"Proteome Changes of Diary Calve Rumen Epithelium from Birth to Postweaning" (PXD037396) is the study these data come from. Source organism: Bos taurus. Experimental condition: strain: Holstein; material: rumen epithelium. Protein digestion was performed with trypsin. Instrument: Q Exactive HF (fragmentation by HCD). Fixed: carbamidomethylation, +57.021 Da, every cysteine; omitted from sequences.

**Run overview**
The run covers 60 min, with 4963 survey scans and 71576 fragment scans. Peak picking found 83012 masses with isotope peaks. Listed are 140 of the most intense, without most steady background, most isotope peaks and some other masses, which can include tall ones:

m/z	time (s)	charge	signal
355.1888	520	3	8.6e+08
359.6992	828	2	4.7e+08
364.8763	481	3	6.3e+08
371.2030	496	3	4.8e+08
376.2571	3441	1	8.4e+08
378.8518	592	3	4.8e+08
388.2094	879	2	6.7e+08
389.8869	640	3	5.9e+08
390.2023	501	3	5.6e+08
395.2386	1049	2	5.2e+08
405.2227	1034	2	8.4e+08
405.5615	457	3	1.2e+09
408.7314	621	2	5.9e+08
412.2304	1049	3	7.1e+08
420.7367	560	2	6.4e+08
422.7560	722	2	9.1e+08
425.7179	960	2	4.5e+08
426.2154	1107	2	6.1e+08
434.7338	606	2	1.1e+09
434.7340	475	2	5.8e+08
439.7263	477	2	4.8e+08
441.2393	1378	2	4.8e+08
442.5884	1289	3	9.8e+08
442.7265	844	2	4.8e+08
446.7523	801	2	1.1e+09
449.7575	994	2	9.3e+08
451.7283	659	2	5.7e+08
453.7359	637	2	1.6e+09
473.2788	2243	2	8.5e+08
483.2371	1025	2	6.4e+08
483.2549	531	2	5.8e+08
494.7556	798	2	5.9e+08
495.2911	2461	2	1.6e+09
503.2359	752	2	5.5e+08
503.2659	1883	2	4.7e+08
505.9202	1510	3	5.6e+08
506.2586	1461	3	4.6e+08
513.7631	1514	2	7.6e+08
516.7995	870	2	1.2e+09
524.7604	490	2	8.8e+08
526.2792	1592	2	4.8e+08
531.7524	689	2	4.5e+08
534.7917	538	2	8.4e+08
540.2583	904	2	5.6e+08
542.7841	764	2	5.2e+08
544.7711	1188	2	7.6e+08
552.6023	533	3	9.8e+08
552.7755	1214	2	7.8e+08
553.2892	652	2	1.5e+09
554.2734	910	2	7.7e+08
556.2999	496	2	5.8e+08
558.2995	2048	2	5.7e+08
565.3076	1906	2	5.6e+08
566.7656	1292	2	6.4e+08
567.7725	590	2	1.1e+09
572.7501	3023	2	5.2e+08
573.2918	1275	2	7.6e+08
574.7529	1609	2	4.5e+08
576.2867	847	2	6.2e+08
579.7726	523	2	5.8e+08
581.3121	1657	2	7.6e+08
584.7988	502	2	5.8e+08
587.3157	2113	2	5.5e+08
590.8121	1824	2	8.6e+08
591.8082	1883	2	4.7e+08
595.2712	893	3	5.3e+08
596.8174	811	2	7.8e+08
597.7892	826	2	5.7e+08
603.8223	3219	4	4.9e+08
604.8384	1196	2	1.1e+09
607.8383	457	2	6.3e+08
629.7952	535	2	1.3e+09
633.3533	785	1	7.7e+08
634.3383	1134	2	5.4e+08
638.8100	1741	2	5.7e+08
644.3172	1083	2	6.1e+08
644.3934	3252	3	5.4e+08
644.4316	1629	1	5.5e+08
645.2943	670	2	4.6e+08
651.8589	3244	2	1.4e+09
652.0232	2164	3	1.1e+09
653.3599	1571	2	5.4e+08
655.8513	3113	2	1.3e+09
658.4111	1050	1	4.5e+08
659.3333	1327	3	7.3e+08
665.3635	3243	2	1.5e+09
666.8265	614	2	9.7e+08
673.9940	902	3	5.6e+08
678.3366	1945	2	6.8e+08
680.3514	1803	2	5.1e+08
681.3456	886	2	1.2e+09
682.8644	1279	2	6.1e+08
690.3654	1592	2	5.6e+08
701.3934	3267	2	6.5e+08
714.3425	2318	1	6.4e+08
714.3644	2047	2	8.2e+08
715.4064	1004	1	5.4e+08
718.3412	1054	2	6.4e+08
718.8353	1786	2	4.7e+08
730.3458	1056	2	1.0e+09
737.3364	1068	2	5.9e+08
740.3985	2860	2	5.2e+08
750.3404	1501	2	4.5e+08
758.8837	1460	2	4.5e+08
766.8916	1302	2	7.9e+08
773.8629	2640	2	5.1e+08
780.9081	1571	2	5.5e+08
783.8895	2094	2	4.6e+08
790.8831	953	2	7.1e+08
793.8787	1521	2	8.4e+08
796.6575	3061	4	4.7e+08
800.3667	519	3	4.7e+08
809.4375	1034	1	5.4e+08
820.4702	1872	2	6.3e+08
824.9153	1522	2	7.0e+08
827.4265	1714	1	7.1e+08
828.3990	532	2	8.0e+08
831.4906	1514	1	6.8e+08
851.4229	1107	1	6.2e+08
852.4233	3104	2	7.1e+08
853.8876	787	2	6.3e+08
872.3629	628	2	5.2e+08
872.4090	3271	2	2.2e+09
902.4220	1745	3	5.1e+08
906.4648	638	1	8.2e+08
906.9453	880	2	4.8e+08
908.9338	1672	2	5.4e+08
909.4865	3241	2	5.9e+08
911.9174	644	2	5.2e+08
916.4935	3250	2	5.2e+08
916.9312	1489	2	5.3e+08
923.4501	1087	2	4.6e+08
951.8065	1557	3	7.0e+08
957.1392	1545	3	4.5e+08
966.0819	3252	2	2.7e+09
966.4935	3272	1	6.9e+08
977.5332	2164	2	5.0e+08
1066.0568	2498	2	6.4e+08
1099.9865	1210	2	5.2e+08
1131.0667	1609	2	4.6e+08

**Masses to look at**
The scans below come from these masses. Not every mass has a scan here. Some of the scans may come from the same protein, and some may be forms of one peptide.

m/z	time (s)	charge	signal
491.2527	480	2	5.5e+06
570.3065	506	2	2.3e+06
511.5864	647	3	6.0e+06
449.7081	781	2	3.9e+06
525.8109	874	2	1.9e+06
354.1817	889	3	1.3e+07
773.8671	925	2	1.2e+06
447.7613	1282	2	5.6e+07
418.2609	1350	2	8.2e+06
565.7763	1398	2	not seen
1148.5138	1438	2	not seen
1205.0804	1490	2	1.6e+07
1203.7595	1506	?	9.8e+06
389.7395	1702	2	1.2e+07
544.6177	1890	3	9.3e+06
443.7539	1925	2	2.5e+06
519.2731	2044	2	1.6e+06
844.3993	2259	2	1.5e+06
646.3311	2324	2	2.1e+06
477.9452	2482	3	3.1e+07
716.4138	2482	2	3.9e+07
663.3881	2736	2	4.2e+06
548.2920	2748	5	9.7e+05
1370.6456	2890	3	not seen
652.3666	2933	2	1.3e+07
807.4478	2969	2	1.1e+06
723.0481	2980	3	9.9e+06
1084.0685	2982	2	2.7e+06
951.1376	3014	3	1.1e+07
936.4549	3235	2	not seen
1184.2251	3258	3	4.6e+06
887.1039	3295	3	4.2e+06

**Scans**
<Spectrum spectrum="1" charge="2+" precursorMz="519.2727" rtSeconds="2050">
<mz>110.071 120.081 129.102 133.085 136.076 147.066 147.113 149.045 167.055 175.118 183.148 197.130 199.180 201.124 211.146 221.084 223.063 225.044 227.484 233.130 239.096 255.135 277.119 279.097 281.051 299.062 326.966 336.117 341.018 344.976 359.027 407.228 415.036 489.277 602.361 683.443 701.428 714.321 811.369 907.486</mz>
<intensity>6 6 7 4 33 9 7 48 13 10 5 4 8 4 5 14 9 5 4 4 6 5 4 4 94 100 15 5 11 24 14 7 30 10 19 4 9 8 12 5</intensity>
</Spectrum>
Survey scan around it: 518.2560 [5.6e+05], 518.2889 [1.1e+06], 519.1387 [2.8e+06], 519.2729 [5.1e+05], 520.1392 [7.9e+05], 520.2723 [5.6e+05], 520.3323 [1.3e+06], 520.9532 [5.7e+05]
What it could be:
- IIPYDFNR, 85%
- DGYVLSLNR with an M+1 precursor, 10%
The fragments do not clearly separate these candidates.
From: Receptor-type tyrosine-protein phosphatase C (PTPRC, A0AAA9S9Q3)
Ion assignments for the first candidate: 120.081 imm(F) | 136.076 imm(Y) | 175.118 y1 | 199.180 a2 | 714.321 y5 | 811.369 y6

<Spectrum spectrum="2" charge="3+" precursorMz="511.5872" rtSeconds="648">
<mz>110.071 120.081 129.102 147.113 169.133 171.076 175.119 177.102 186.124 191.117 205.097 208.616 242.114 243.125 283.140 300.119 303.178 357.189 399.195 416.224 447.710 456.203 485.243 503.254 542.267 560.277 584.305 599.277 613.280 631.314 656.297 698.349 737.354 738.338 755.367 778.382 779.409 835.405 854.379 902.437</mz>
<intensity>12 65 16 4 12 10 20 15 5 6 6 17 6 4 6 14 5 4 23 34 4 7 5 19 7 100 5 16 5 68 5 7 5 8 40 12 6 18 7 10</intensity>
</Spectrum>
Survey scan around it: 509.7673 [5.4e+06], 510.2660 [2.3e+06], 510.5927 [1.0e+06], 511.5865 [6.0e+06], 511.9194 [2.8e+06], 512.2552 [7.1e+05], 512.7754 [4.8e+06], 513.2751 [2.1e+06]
What it could be:
- NGKP[Oxidation]GEVGFAGSP[Oxidation]GAR, 70%
From: Collagen type V alpha 2 chain (COL5A2, F1N2Y2), if the peptide is right
Ion assignments: 120.081 imm(F) | 171.076 internal-P[Oxidation]G | 175.119 y1 | 177.102 internal-GF-CO | 186.124 internal-GK | 205.097 internal-GF | 208.616 y4^2+ | 242.114 internal-P[Oxidation]GA | 243.125 y5-H2O^2+ | 283.140 b3-NH3 | 300.119 internal-P[Oxidation]GE | 303.178 y3 | 399.195 y4-NH3 | 416.224 y4 | 485.243 y5-H2O | 503.254 y5 | 542.267 y6-H2O | 560.277 y6 | 599.277 b6 | 631.314 y7 | 698.349 b7 | 737.354 b8-H2O | 738.338 b8-NH3 | 755.367 b8 | 778.382 y8 | 835.405 y9 | 902.437 b9

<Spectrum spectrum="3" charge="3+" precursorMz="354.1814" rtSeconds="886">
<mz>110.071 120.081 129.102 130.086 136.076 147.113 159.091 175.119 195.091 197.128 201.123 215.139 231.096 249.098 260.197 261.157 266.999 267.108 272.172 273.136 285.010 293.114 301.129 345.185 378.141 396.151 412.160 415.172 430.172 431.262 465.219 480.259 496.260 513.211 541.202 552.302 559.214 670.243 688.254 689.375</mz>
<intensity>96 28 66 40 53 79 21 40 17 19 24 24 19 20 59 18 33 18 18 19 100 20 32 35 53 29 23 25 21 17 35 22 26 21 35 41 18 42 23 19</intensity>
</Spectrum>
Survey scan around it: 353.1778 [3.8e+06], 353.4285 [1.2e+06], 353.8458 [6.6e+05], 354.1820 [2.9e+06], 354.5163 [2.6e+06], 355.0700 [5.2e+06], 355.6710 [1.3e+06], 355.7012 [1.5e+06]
What it could be:
- LEEHYELK, 99%
From: Uncharacterized protein (LOC281376, F1MG91)
Ion assignments: 110.071 imm(H) | 129.102 y1-H2O | 130.086 y1-NH3 | 136.076 imm(Y) | 147.113 y1 | 215.139 a2 | 260.197 y2 | 345.185 y5^2+ | 378.141 internal-EEH-H2O | 396.151 internal-EEH | 412.160 internal-EHY-H2O | 430.172 internal-EHY | 465.219 y7-H2O^2+ | 552.302 y4 | 559.214 internal-EEHY

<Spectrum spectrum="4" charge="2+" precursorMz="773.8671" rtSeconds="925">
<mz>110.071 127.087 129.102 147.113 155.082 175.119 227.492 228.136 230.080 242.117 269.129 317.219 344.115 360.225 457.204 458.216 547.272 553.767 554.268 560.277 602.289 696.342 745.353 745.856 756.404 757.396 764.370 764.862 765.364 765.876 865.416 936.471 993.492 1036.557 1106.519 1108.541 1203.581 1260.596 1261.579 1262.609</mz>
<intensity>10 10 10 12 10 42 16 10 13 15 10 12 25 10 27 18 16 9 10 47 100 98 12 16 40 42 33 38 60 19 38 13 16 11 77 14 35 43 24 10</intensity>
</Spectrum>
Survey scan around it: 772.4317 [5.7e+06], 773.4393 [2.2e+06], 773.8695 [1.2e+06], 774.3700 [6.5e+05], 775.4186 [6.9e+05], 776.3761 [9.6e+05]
What it could be:
- GTQGPP[Oxidation]GATGFP[Oxidation]GSAGR, 75%
From: Collagen type V alpha 2 chain (COL5A2, F1N2Y2), if the peptide is right
Ion assignments: 127.087 internal-GP-CO | 155.082 internal-GP | 175.119 y1 | 269.129 b3-H2O | 553.767 y12^2+ | 554.268 y12^2+ isotope | 560.277 y6 | 602.289 y13^2+ | 745.353 y16^2+ | 745.856 y16^2+ isotope | 764.370 y8 | 764.862 precursor-H2O^2+ | 765.364 precursor-NH3^2+ | 865.416 y9 | 993.492 y11 | 1106.519 y12 | 1203.581 y13 | 1260.596 y14

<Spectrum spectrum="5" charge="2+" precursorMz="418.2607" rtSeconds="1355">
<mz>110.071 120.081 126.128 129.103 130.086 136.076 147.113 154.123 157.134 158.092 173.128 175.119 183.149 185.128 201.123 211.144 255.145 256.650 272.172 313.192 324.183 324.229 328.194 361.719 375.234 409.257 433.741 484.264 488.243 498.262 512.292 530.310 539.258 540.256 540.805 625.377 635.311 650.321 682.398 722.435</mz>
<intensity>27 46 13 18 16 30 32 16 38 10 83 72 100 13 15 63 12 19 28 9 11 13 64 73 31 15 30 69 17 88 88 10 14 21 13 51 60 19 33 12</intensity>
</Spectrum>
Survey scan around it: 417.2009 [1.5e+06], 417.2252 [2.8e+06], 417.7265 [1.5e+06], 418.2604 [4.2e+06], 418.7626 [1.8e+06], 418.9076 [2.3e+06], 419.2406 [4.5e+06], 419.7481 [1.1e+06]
What it could be:
- IPLSHIR, 95%
From: Trinucleotide repeat containing 18 (TNRC18, A0A3Q1M3L3)
Ion assignments: 110.071 imm(H) | 158.092 y1-NH3 | 173.128 internal-LS-CO | 175.119 y1 | 183.149 a2 | 201.123 internal-LS | 211.144 b2 | 256.650 y4^2+ | 313.192 y5^2+ | 324.229 b3 | 361.719 y6^2+ | 409.257 precursor-H2O^2+ | 512.292 y4 | 530.310 b5-H2O | 625.377 y5 | 722.435 y6

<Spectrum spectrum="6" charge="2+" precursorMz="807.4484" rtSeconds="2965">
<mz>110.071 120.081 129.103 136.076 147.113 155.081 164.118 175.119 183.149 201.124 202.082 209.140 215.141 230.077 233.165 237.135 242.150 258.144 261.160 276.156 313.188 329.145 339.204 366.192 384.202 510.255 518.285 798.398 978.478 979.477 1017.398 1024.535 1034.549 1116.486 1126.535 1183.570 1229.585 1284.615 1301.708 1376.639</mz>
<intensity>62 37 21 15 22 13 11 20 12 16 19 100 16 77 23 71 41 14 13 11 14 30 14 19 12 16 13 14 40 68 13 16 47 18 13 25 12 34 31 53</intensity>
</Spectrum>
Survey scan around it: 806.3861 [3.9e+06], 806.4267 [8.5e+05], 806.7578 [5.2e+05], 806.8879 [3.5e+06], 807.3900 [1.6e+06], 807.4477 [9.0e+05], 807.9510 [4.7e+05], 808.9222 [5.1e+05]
What it could be:
- LQAPGIPLQLAYDSK, 80%
- LQPLQGSGVKTQTGLS, 5%
The fragments do not clearly separate these candidates.
From: Endoglin (ENG, A0AAF6DM78), if the peptide is right
Ion assignments for the first candidate: 129.103 y1-H2O | 136.076 imm(Y) | 147.113 y1 | 242.150 b2 | 313.188 b3 | 1034.549 y9 | 1301.708 y12

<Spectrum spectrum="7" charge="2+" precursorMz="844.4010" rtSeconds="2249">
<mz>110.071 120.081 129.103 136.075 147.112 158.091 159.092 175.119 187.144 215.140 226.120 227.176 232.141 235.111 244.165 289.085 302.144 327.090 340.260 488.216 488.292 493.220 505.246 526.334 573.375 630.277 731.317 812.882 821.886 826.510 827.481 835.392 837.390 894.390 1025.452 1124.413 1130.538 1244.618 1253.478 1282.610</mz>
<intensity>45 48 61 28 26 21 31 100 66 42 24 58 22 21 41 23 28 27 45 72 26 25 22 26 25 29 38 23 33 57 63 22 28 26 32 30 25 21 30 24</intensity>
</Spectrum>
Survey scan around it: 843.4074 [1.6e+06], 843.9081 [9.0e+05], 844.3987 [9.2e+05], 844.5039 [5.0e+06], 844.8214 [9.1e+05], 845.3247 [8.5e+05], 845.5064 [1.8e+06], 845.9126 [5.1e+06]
What it could be:
- TILTSM[Oxidation]GMGDAFSQGR, 90%
From: Uncharacterized protein (LOC281376, F1MG91)
Ion assignments: 120.081 imm(F) | 158.091 y1-NH3 | 175.119 y1 | 187.144 a2 | 215.140 b2 | 232.141 y2 | 835.392 precursor-H2O^2+ | 837.390 y8 | 1025.452 y10

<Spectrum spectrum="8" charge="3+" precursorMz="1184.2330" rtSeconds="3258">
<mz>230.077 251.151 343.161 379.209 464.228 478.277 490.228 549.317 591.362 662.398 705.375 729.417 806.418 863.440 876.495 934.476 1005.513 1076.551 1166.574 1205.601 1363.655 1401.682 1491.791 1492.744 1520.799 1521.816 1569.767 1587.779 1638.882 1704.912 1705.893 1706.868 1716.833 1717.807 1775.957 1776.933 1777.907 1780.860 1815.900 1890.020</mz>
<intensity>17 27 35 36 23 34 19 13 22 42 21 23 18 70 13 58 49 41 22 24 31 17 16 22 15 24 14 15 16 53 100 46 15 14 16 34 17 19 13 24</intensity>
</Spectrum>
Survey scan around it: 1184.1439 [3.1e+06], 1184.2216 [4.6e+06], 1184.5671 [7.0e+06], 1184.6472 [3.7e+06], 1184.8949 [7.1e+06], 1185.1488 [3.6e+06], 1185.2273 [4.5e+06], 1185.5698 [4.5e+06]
What it could be:
- NDLFLSEVFHQASVEVNEEGTEAAAGTGAIMTGR, 90%
From: Uncharacterized protein (LOC281376, F1MG91)
Ion assignments: 230.077 b2 | 343.161 b3 | 464.228 y4 | 490.228 b4 | 705.375 y7 | 806.418 y8 | 863.440 y9 | 934.476 y10 | 1005.513 y11 | 1076.551 y12 | 1205.601 y13 | 1363.655 y15 | 1401.682 b12 | 1569.767 b14-H2O | 1587.779 b14 | 1716.833 b15 | 1815.900 b16

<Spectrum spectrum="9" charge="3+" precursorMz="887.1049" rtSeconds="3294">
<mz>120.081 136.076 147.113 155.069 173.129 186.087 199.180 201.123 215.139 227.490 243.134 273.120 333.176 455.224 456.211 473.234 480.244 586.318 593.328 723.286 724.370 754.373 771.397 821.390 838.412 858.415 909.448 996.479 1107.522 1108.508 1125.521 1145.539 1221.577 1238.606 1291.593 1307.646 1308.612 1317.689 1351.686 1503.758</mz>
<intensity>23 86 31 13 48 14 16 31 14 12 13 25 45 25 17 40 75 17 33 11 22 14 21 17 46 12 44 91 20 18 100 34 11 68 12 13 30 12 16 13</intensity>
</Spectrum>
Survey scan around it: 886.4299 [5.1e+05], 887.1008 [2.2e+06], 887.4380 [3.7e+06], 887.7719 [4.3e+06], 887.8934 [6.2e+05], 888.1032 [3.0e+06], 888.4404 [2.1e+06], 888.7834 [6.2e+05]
What it could be:
- SLSNAINASTGEYLLESANMLFGEK, 99%
From: Uncharacterized protein (LOC281376, F1MG91)
Ion assignments: 120.081 imm(F) | 136.076 imm(Y) | 147.113 y1 | 173.129 a2 | 186.087 internal-NA | 201.123 b2 | 215.139 internal-LE-CO | 243.134 internal-LE | 273.120 internal-SNA | 333.176 y3 | 455.224 y8^2+ | 456.211 b5-NH3 | 473.234 b5 | 480.244 y4 | 586.318 b6 | 593.328 y5 | 724.370 y6 | 754.373 b8-NH3 | 771.397 b8 | 821.390 y7-NH3 | 838.412 y7 | 909.448 y8 | 996.479 y9 | 1125.521 y10 | 1145.539 b12 | 1221.577 y11-NH3 | 1238.606 y11 | 1308.612 b13 | 1351.686 y12

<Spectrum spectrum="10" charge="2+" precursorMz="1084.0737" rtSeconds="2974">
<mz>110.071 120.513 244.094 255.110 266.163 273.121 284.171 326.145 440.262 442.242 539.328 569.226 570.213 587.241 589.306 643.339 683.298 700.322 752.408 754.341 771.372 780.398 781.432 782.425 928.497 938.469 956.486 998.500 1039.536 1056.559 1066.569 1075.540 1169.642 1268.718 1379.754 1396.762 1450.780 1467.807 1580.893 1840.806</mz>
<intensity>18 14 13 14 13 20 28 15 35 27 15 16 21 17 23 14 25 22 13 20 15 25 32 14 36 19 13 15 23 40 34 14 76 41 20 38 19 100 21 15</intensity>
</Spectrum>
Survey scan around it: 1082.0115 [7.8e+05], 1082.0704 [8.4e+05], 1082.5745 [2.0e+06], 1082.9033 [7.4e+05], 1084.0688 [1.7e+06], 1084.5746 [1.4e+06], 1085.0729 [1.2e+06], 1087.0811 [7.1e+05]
What it could be:
- GNTADQIAQVLQFNQVGVHK, 99%
From: Uncharacterized protein (LOC281376, F1MG91)
Ion assignments: 110.071 imm(H) | 244.094 internal-DQ | 255.110 b3-H2O | 266.163 y2-H2O | 273.121 b3 | 284.171 y2 | 326.145 b4-H2O | 440.262 y4 | 539.328 y5 | 569.226 b6-H2O | 570.213 b6-NH3 | 587.241 b6 | 683.298 b7-NH3 | 700.322 b7 | 754.341 b8-NH3 | 771.372 b8 | 781.432 y7 | 782.425 y14-NH3^2+ | 928.497 y8 | 998.500 b10 | 1039.536 y9-NH3 | 1056.559 y9 | 1075.540 precursor-NH3^2+ | 1169.642 y10 | 1268.718 y11 | 1379.754 y12-NH3 | 1396.762 y12 | 1450.780 y13-NH3 | 1467.807 y13 | 1580.893 y14

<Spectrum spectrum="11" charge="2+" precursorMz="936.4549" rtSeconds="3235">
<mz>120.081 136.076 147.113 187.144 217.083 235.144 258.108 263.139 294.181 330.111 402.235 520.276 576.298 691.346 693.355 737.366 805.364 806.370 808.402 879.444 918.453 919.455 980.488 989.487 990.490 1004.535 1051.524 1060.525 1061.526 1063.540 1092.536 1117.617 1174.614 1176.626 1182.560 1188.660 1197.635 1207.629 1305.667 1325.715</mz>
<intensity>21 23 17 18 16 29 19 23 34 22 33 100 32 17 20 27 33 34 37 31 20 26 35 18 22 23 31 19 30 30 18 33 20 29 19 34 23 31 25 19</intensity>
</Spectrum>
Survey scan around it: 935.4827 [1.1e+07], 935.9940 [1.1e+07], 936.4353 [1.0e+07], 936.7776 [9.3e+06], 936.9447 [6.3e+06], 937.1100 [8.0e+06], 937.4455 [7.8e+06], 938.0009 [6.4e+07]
What it could be:
- DTMAEDDVVVYIPEFK with an M+1 precursor, 55%
From: Uncharacterized protein (LOC281376, F1MG91), if the peptide is right
Ion assignments: 120.081 imm(F) | 136.076 imm(Y) | 147.113 y1 | 217.083 b2 | 294.181 y2 | 330.111 b3-H2O | 520.276 y4 | 1305.667 y11-H2O

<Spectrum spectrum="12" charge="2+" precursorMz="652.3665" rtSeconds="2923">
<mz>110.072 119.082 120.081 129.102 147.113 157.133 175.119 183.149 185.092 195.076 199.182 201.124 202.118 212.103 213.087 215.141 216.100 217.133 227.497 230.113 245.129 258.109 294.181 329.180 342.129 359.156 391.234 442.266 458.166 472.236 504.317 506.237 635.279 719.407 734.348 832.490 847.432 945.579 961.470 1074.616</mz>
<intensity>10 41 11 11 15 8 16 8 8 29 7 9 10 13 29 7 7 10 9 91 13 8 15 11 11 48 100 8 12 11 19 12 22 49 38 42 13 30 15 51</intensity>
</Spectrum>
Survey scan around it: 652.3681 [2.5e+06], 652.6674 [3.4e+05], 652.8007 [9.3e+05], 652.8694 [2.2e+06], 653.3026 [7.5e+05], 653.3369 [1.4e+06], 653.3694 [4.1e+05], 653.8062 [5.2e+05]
What it could be:
- TQELLSQLPFK, 99%
From: Glutaredoxin-1 (GLRX, P10575)
Ion assignments: 120.081 imm(F) | 129.102 y1-H2O | 147.113 y1 | 201.124 internal-LS | 202.118 a2 | 212.103 b2-H2O | 213.087 b2-NH3 | 216.100 internal-SQ | 217.133 internal-PF-CO | 230.113 b2 | 245.129 internal-PF | 258.109 internal-QE | 294.181 y2 | 329.180 internal-LSQ | 342.129 b3-NH3 | 359.156 b3 | 391.234 y3 | 442.266 internal-LLSQ | 472.236 b4 | 504.317 y4 | 719.407 y6 | 832.490 y7 | 945.579 y8 | 1074.616 y9

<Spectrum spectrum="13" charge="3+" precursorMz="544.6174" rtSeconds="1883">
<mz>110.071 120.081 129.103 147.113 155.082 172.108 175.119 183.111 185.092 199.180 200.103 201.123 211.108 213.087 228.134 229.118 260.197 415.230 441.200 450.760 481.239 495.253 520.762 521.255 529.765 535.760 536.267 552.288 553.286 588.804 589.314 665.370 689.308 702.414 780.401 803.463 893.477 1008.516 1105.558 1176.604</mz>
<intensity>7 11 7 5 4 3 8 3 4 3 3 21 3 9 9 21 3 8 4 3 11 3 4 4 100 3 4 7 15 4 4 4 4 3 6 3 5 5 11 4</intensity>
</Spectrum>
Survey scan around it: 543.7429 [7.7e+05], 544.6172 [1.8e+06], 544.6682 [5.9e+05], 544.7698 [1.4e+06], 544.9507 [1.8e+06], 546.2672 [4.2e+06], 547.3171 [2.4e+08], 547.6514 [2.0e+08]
What it could be:
- VEVQAPDLDIHGPGGK, 75%
Ion assignments: 110.071 imm(H) | 129.103 y1-H2O | 147.113 y1 | 201.123 a2 | 211.108 b2-H2O | 229.118 b2 | 415.230 y5 | 441.200 internal-PDLD | 552.288 y6 | 553.286 y11^2+ | 588.804 y12^2+ | 665.370 y7 | 780.401 y8 | 893.477 y9 | 1008.516 y10 | 1105.558 y11 | 1176.604 y12

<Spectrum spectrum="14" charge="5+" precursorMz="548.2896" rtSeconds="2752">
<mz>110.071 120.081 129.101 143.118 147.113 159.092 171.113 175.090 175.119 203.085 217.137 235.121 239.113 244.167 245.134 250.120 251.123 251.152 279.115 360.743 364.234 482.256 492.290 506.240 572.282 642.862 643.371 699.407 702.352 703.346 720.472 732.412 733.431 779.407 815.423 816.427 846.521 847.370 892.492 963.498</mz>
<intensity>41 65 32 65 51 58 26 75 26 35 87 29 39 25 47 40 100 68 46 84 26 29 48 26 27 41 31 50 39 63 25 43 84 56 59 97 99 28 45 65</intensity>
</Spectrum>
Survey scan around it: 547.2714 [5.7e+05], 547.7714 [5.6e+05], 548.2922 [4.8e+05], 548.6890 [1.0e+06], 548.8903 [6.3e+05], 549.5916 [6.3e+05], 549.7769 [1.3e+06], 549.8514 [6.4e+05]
What it could be:
- AVTHIQFTSWPDHGVPEDPHLLLK, 60%
From: Receptor-type tyrosine-protein phosphatase C (PTPRC, A0AAA9S9Q3), if the peptide is right
Ion assignments: 110.071 imm(H) | 120.081 imm(F) | 129.101 y1-H2O | 143.118 a2 | 147.113 y1 | 159.092 imm(W) | 171.113 b2 | 244.167 a3 | 360.743 y6^2+ | 364.234 internal-HLL | 720.472 y6 | 779.407 b7-H2O

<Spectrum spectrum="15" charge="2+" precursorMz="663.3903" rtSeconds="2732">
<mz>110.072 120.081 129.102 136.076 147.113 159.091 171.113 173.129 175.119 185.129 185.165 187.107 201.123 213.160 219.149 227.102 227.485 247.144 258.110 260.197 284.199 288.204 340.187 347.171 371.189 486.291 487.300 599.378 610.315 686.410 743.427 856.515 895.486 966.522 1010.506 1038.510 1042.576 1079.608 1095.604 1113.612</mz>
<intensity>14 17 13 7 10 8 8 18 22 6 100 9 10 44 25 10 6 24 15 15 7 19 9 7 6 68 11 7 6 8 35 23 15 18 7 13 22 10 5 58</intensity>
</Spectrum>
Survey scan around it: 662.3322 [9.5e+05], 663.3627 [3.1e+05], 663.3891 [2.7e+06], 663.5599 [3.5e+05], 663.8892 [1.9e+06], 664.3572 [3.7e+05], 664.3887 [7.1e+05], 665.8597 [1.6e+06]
What it could be:
- VIAGELGSLPELK, 99%
From: Leucine--tRNA ligase, cytoplasmic (LARS1, A0A3S5ZPT9)
Ion assignments: 129.102 y1-H2O | 147.113 y1 | 171.113 internal-LG | 173.129 internal-SL-CO | 185.129 internal-IA | 185.165 a2 | 201.123 internal-SL | 213.160 b2 | 227.102 internal-PE | 258.110 internal-AGE | 260.197 y2 | 284.199 b3 | 340.187 internal-LPE | 486.291 y4 | 599.378 y5 | 686.410 y6 | 743.427 y7 | 856.515 y8 | 1042.576 y10 | 1095.604 y11-H2O | 1113.612 y11

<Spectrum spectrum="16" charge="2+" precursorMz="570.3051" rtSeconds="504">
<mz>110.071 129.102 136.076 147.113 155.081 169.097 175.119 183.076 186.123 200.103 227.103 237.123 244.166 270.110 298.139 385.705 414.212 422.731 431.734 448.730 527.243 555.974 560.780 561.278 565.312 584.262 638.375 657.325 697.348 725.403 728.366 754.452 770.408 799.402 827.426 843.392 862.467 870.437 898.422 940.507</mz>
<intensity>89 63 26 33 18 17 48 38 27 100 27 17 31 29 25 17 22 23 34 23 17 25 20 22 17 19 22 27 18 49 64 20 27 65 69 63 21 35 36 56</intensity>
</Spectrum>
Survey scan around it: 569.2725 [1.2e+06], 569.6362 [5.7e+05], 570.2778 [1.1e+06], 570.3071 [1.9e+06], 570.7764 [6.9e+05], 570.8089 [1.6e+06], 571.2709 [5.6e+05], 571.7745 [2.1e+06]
What it could be:
- AQLGPDEGKPK, 99%
From: Histidine--tRNA ligase, cytoplasmic (HARS1, Q2KI84)
Ion assignments: 129.102 y1-H2O | 147.113 y1 | 183.076 b2-NH3 | 200.103 b2 | 244.166 y2 | 270.110 internal-GPD | 385.705 y7^2+ | 414.212 y8^2+ | 448.730 b9^2+ | 527.243 internal-PDEGK | 770.408 y7 | 827.426 y8 | 940.507 y9

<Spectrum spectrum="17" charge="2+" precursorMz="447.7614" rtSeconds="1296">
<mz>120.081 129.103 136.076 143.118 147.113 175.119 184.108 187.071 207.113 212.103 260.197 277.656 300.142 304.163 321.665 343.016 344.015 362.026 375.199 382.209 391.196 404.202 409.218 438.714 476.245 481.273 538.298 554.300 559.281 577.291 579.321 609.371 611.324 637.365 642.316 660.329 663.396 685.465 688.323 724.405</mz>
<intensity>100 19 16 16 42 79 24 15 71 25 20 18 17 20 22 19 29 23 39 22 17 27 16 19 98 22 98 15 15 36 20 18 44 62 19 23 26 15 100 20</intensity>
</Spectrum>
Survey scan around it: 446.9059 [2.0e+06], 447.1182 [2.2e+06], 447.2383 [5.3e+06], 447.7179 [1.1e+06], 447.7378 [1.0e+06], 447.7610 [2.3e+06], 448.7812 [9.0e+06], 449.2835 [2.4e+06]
What it could be:
- GLLGPQGPR, 90%
From: Collagen type V alpha 2 chain (COL5A2, F1N2Y2)
Ion assignments: 143.118 a2 | 175.119 y1 | 277.656 y5^2+ | 554.300 y5 | 611.324 y6 | 724.405 y7

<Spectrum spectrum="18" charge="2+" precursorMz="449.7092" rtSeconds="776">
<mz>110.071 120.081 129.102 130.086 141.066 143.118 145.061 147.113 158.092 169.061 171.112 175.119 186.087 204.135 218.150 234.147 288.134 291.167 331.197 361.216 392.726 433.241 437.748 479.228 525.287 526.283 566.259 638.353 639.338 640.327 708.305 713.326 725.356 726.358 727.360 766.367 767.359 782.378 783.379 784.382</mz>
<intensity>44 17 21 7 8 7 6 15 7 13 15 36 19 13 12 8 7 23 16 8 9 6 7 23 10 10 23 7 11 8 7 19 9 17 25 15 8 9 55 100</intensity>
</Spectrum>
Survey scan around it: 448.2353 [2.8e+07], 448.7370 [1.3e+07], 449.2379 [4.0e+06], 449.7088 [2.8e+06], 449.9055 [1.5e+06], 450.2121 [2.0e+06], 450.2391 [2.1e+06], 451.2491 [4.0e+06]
What it could be:
- ANFSGMSGK, 99%
From: Uncharacterized protein (LOC281376, F1MG91)
Ion assignments: 120.081 imm(F) | 129.102 y1-H2O | 130.086 y1-NH3 | 147.113 y1 | 158.092 a2 | 169.061 b2-NH3 | 186.087 b2 | 204.135 y2 | 291.167 y3 | 479.228 y5 | 566.259 y6 | 713.326 y7

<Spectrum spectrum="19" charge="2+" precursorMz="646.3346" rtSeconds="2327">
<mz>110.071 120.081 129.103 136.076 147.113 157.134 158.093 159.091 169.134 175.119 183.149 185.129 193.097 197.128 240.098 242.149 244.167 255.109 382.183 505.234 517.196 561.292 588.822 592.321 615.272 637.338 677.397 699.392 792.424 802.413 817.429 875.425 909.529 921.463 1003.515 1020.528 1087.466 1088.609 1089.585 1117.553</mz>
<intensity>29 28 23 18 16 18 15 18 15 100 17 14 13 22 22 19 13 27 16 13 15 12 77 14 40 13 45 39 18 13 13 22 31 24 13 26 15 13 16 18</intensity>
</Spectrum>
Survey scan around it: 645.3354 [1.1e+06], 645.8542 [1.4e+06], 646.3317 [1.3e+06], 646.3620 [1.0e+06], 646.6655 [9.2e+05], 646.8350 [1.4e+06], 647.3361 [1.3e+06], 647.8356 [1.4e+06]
What it could be:
- DRVEDFILER, 99%
From: Laminin subunit beta-1 (LAMB1, F1MNT4)
Ion assignments: 120.081 imm(F) | 158.093 y1-NH3 | 175.119 y1 | 255.109 b2-NH3 | 588.822 y9^2+ | 615.272 b5 | 677.397 y5 | 792.424 y6 | 875.425 b7 | 921.463 y7 | 1003.515 y8-NH3 | 1020.528 y8 | 1117.553 b9

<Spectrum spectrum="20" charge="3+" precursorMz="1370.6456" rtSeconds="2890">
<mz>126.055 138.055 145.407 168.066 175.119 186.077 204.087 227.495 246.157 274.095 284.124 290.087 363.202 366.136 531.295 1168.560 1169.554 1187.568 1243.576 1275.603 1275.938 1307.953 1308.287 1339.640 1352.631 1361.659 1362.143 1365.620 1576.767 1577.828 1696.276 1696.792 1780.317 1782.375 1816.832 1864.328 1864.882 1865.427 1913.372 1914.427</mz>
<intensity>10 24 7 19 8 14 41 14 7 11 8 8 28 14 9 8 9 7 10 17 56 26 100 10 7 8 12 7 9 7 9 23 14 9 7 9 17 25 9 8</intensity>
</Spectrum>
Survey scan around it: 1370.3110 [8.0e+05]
What it could be:
- DAPPPAPAPQTASPTEEDRMPPYDEQTQAFINAAQEAR with an M+2 precursor, 60%
From: Glucosidase 2 subunit beta (PRKCSH, Q28034), if the peptide is right
Ion assignments: 175.119 y1 | 246.157 y2 | 284.124 b3 | 1168.560 y20^2+ | 1275.603 y35^3+ | 1275.938 y35^3+ isotope | 1307.953 y36^3+ | 1308.287 y36^3+ isotope | 1576.767 y14 | 1696.276 y30^2+ | 1696.792 y30^2+ isotope | 1780.317 y32^2+

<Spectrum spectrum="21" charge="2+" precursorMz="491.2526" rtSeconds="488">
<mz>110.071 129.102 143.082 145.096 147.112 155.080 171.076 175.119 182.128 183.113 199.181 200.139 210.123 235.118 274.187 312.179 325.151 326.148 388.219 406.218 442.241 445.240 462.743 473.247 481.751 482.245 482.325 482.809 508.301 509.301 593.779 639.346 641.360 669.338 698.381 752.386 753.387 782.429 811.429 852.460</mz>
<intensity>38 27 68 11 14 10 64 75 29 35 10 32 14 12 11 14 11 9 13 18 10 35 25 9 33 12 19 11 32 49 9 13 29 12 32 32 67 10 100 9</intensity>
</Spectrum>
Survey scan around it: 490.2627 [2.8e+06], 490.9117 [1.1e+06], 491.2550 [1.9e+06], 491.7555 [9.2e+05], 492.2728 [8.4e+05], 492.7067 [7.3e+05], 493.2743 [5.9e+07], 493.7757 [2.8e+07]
What it could be:
- GP[Oxidation]P[Oxidation]GPVGPSGK, 90%
From: Collagen type V alpha 2 chain (COL5A2, F1N2Y2)
Ion assignments: 129.102 y1-H2O | 143.082 a2 | 147.112 y1 | 171.076 b2 | 312.179 y7-H2O^2+ | 388.219 y4 | 406.218 y9^2+ | 445.240 y5 | 462.743 y10^2+ | 482.245 precursor-H2O^2+ | 641.360 y7 | 698.381 y8 | 811.429 y9

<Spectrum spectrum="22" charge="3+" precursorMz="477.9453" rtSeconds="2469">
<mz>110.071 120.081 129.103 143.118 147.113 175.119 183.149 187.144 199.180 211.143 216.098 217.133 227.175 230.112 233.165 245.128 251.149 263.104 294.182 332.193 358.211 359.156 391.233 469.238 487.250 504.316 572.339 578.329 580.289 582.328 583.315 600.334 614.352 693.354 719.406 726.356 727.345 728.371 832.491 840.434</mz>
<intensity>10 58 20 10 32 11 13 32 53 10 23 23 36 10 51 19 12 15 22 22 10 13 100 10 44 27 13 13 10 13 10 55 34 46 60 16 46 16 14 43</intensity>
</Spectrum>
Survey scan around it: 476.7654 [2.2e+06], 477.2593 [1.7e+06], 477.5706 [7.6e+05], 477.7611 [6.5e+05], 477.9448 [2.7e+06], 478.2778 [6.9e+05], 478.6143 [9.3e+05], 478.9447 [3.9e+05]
Compared with scan 12, this peptide measures about 128.10 Da heavier. The peaks in common include scan 12's y1, y2, y3, y4, y6 and y7. Moved by the same mass: that scan's b2 to 358.211 (b3 here), b3 to 487.250 (b4 here), b4 to 600.334 (b5 here).
What it could be:
- KTQELLSQLPFK, 99%
From: Glutaredoxin-1 (GLRX, P10575)
Ion assignments: 120.081 imm(F) | 129.103 y1-H2O | 147.113 y1 | 183.149 internal-LP-CO | 199.180 internal-LL-CO | 211.143 internal-LP | 216.098 internal-SQ | 217.133 internal-PF-CO | 227.175 internal-LL | 230.112 internal-TQ | 245.128 internal-PF | 294.182 y2 | 358.211 b3 | 359.156 internal-TQE | 391.233 y3 | 469.238 b4-H2O | 487.250 b4 | 504.316 y4 | 572.339 a5 | 582.328 b5-H2O | 600.334 b5 | 719.406 y6 | 832.491 y7

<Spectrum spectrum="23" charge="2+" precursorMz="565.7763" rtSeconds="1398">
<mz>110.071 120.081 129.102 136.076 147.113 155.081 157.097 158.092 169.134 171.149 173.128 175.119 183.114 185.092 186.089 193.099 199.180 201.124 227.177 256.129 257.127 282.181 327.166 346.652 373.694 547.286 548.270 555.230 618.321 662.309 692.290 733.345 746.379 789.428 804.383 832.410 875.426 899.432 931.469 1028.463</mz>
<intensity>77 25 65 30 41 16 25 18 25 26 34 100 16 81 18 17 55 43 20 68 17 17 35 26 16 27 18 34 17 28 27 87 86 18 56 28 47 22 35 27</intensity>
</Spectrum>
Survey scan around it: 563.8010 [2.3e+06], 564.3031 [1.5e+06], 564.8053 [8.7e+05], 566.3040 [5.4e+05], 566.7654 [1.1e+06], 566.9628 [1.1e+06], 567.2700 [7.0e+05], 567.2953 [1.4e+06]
What it could be:
- [Acetyl]-AAAAAADEAATR, 99%
From: Notchless protein homolog 1 (NLE1, Q58D20)
Ion assignments: 157.097 a2 | 158.092 y1-NH3 | 175.119 y1 | 185.092 b2 | 256.129 b3 | 327.166 b4 | 547.286 y5 | 662.309 y6 | 733.345 y7 | 804.383 y8 | 875.426 y9

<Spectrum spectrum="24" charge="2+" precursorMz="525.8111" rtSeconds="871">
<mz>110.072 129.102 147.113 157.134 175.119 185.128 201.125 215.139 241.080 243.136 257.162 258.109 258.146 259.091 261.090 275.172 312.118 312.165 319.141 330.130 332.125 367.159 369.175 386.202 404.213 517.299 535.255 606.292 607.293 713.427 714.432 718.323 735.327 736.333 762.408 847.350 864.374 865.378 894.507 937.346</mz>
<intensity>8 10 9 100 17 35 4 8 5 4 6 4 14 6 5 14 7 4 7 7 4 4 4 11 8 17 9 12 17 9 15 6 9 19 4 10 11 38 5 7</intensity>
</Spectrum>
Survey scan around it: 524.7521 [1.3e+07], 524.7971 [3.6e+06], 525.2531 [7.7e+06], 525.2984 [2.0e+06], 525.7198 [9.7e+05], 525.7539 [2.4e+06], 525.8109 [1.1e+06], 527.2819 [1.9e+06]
What it could be:
- RGLLGPQGPR, 60%
From: Collagen type V alpha 2 chain (COL5A2, F1N2Y2), if the peptide is right
Ion assignments: 175.119 y1 | 312.165 y3-NH3 | 517.299 precursor-NH3^2+ | 894.507 y9
Likely interfering peptide: ALEEAMEQK (2+, m/z 524.75): 147.113 y1 | 185.128 b2 | 275.172 y2 | 404.213 y3 | 535.255 y4 | 606.292 y5 | 864.374 y7

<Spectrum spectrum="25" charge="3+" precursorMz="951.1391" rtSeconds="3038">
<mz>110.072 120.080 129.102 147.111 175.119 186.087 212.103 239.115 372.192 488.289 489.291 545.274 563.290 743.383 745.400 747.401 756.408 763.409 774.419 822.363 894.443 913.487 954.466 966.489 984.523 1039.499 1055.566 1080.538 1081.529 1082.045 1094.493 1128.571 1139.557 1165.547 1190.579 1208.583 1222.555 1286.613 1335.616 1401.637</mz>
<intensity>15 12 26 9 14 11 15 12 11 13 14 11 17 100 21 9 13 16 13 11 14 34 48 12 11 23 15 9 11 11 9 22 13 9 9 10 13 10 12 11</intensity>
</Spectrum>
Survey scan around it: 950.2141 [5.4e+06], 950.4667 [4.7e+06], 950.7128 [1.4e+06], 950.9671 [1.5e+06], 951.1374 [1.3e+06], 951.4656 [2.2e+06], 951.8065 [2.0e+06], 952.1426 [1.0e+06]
What it could be:
- GFTGLQGLP[Oxidation]GPP[Oxidation]GPTGEQGSAGIP[Oxidation]GPFGPR, 30%
From: Collagen type V alpha 2 chain (COL5A2, F1N2Y2), if the peptide is right
Ion assignments: 120.080 imm(F) | 175.119 y1 | 186.087 internal-QG | 372.192 y7^2+ | 743.383 y7 | 756.408 b8-H2O | 774.419 b8 | 913.487 y9 | 954.466 y20^2+ | 984.523 y10 | 1039.499 y22^2+ | 1128.571 y12

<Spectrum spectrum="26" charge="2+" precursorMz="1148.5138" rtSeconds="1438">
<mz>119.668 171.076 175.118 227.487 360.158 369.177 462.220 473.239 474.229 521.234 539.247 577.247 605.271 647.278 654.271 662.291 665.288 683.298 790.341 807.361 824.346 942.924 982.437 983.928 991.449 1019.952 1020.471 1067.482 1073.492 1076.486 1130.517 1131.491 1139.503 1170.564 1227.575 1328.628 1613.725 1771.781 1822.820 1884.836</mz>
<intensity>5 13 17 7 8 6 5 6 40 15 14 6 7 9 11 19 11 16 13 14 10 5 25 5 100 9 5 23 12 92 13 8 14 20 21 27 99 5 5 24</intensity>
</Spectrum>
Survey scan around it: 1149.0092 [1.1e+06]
What it could be:
- GSP[Oxidation]GPP[Oxidation]GTP[Oxidation]GDTGPP[Oxidation]GLQGMP[Oxidation]GER, 75%
From: Collagen type V alpha 2 chain (COL5A2, F1N2Y2), if the peptide is right
Ion assignments: 171.076 internal-P[Oxidation]G | 175.118 y1 | 369.177 internal-PP[Oxidation]GT | 474.229 y4 | 539.247 internal-P[Oxidation]GPP[Oxidation]GT | 605.271 y5 | 662.291 y6 | 665.288 b8-H2O | 683.298 b8 | 790.341 y7 | 807.361 y16^2+ | 942.924 y19^2+ | 982.437 y20-H2O^2+ | 991.449 y20^2+ | 1019.952 y21^2+ | 1067.482 y22-H2O^2+ | 1073.492 y10 | 1076.486 y22^2+ | 1139.503 precursor-H2O^2+ | 1170.564 y11 | 1227.575 y12 | 1328.628 y13 | 1613.725 y16 | 1771.781 y18 | 1822.820 b20 | 1884.836 y19

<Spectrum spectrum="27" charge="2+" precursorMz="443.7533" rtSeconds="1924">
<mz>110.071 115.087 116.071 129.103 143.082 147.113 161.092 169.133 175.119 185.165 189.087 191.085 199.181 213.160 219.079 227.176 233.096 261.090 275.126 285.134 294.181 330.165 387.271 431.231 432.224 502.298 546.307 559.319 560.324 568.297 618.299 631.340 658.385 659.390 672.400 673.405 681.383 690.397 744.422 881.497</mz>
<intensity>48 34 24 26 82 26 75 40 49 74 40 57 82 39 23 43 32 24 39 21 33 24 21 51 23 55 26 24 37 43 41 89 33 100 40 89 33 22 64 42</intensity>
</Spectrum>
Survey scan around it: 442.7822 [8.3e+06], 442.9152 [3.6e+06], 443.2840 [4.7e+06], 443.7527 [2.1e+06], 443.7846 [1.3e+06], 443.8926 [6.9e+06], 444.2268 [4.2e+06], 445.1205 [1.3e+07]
What it could be:
- AALEDLVR, 99%
From: Histidine--tRNA ligase, cytoplasmic (HARS1, Q2KI84)
Ion assignments: 115.087 a2 | 143.082 b2 | 175.119 y1 | 387.271 y3 | 502.298 y4 | 631.340 y5 | 744.422 y6

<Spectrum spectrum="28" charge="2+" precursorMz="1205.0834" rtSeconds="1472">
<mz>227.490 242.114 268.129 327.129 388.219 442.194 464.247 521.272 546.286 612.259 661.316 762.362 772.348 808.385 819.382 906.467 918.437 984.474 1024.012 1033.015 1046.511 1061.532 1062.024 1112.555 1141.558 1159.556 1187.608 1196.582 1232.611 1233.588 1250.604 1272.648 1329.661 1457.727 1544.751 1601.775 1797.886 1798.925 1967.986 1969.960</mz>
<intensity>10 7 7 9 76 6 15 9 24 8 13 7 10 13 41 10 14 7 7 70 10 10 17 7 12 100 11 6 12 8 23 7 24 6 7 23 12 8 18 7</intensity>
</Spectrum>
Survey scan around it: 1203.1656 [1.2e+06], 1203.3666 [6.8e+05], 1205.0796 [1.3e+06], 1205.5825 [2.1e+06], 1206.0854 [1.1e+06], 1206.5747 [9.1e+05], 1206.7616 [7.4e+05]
What it could be:
- GETGPP[Oxidation]GPVGSQGLP[Oxidation]GAVGTDGTP[Oxidation]GAK, 75%
From: Collagen type V alpha 2 chain (COL5A2, F1N2Y2), if the peptide is right
Ion assignments: 242.114 internal-P[Oxidation]GA | 268.129 internal-GPP[Oxidation] | 327.129 b4-H2O | 388.219 y4 | 442.194 b5 | 464.247 internal-PP[Oxidation]GPV | 521.272 internal-PP[Oxidation]GPVG | 546.286 y6 | 612.259 b7 | 661.316 y7 | 762.362 y8 | 808.385 b9 | 819.382 y9 | 918.437 y10 | 984.474 y22^2+ | 1024.012 y23-H2O^2+ | 1033.015 y23^2+ | 1046.511 y12 | 1061.532 y24^2+ | 1141.558 y13-H2O | 1159.556 y13 | 1196.582 precursor-NH3^2+ | 1233.588 b14-NH3 | 1250.604 b14 | 1272.648 y14 | 1329.661 y15 | 1457.727 y16 | 1544.751 y17 | 1601.775 y18 | 1797.886 y20 | 1967.986 y22

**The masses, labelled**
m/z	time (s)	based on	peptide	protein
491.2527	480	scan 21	GP[Oxidation]P[Oxidation]GPVGPSGK	COL5A2
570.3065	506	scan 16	AQLGPDEGKPK	HARS1
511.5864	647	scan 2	NGKP[Oxidation]GEVGFAGSP[Oxidation]GAR (uncertain)	COL5A2, if the peptide is right
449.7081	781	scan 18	ANFSGMSGK	Uncharacterized protein (F1MG91)
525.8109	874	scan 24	RGLLGPQGPR (uncertain)	COL5A2, if the peptide is right
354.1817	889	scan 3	LEEHYELK	Uncharacterized protein (F1MG91)
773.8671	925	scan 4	GTQGPP[Oxidation]GATGFP[Oxidation]GSAGR (uncertain)	COL5A2, if the peptide is right
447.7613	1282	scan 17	GLLGPQGPR	COL5A2
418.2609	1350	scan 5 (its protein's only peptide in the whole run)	IPLSHIR	TNRC18 (rests on one peptide)
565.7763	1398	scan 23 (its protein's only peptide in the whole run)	[Acetyl]-AAAAAADEAATR	NLE1 (rests on one peptide)
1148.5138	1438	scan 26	GSP[Oxidation]GPP[Oxidation]GTP[Oxidation]GDTGPP[Oxidation]GLQGMP[Oxidation]GER (uncertain)	COL5A2, if the peptide is right
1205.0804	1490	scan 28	GETGPP[Oxidation]GPVGSQGLP[Oxidation]GAVGTDGTP[Oxidation]GAK (uncertain)	COL5A2, if the peptide is right
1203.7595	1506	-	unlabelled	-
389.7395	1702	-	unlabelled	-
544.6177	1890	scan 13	VEVQAPDLDIHGPGGK (uncertain)	-
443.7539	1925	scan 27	AALEDLVR	HARS1
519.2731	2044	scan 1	IIPYDFNR	PTPRC
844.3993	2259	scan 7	TILTSM[Oxidation]GMGDAFSQGR	Uncharacterized protein (F1MG91)
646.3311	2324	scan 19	DRVEDFILER	LAMB1
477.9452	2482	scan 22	KTQELLSQLPFK	GLRX
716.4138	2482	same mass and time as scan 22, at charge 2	KTQELLSQLPFK	GLRX
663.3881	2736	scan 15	VIAGELGSLPELK	LARS1
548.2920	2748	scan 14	AVTHIQFTSWPDHGVPEDPHLLLK (uncertain)	PTPRC, if the peptide is right
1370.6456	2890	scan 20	DAPPPAPAPQTASPTEEDRMPPYDEQTQAFINAAQEAR with an M+2 precursor (uncertain)	PRKCSH, if the peptide is right
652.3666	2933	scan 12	TQELLSQLPFK	GLRX
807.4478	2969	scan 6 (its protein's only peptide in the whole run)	LQAPGIPLQLAYDSK (uncertain)	ENG, if the peptide is right (rests on one peptide)
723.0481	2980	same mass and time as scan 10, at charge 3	GNTADQIAQVLQFNQVGVHK	Uncharacterized protein (F1MG91)
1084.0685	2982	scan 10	GNTADQIAQVLQFNQVGVHK	Uncharacterized protein (F1MG91)
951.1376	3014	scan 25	GFTGLQGLP[Oxidation]GPP[Oxidation]GPTGEQGSAGIP[Oxidation]GPFGPR (only a guess)	COL5A2, if the peptide is right
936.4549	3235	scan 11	DTMAEDDVVVYIPEFK with an M+1 precursor (uncertain)	Uncharacterized protein (F1MG91), if the peptide is right
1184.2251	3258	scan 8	NDLFLSEVFHQASVEVNEEGTEAAAGTGAIMTGR	Uncharacterized protein (F1MG91)
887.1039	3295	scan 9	SLSNAINASTGEYLLESANMLFGEK	Uncharacterized protein (F1MG91)

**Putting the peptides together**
- Scans 3, 7, 8, 9, 10 and 18: 6 peptides of Uncharacterized protein (LOC281376, F1MG91). These scans cover residues 49-68, 110-134 and 315-381 of its 416 residues. Scan 11 may belong here too.
- Scans 12 and 22: 2 peptides of Glutaredoxin-1 (GLRX, P10575). These scans cover residues 28-39 of its 106 residues.
- Scans 16 and 27: 2 peptides of Histidine--tRNA ligase, cytoplasmic (HARS1, Q2KI84). These scans cover residues 5-12 and 43-53 of its 509 residues.
- Scans 17 and 21: 2 peptides of Collagen type V alpha 2 chain (COL5A2, F1N2Y2). These scans cover residues 1119-1127 and 1176-1186 of its 1499 residues. Scans 2, 4, 24, 25, 26 and 28 may belong here too.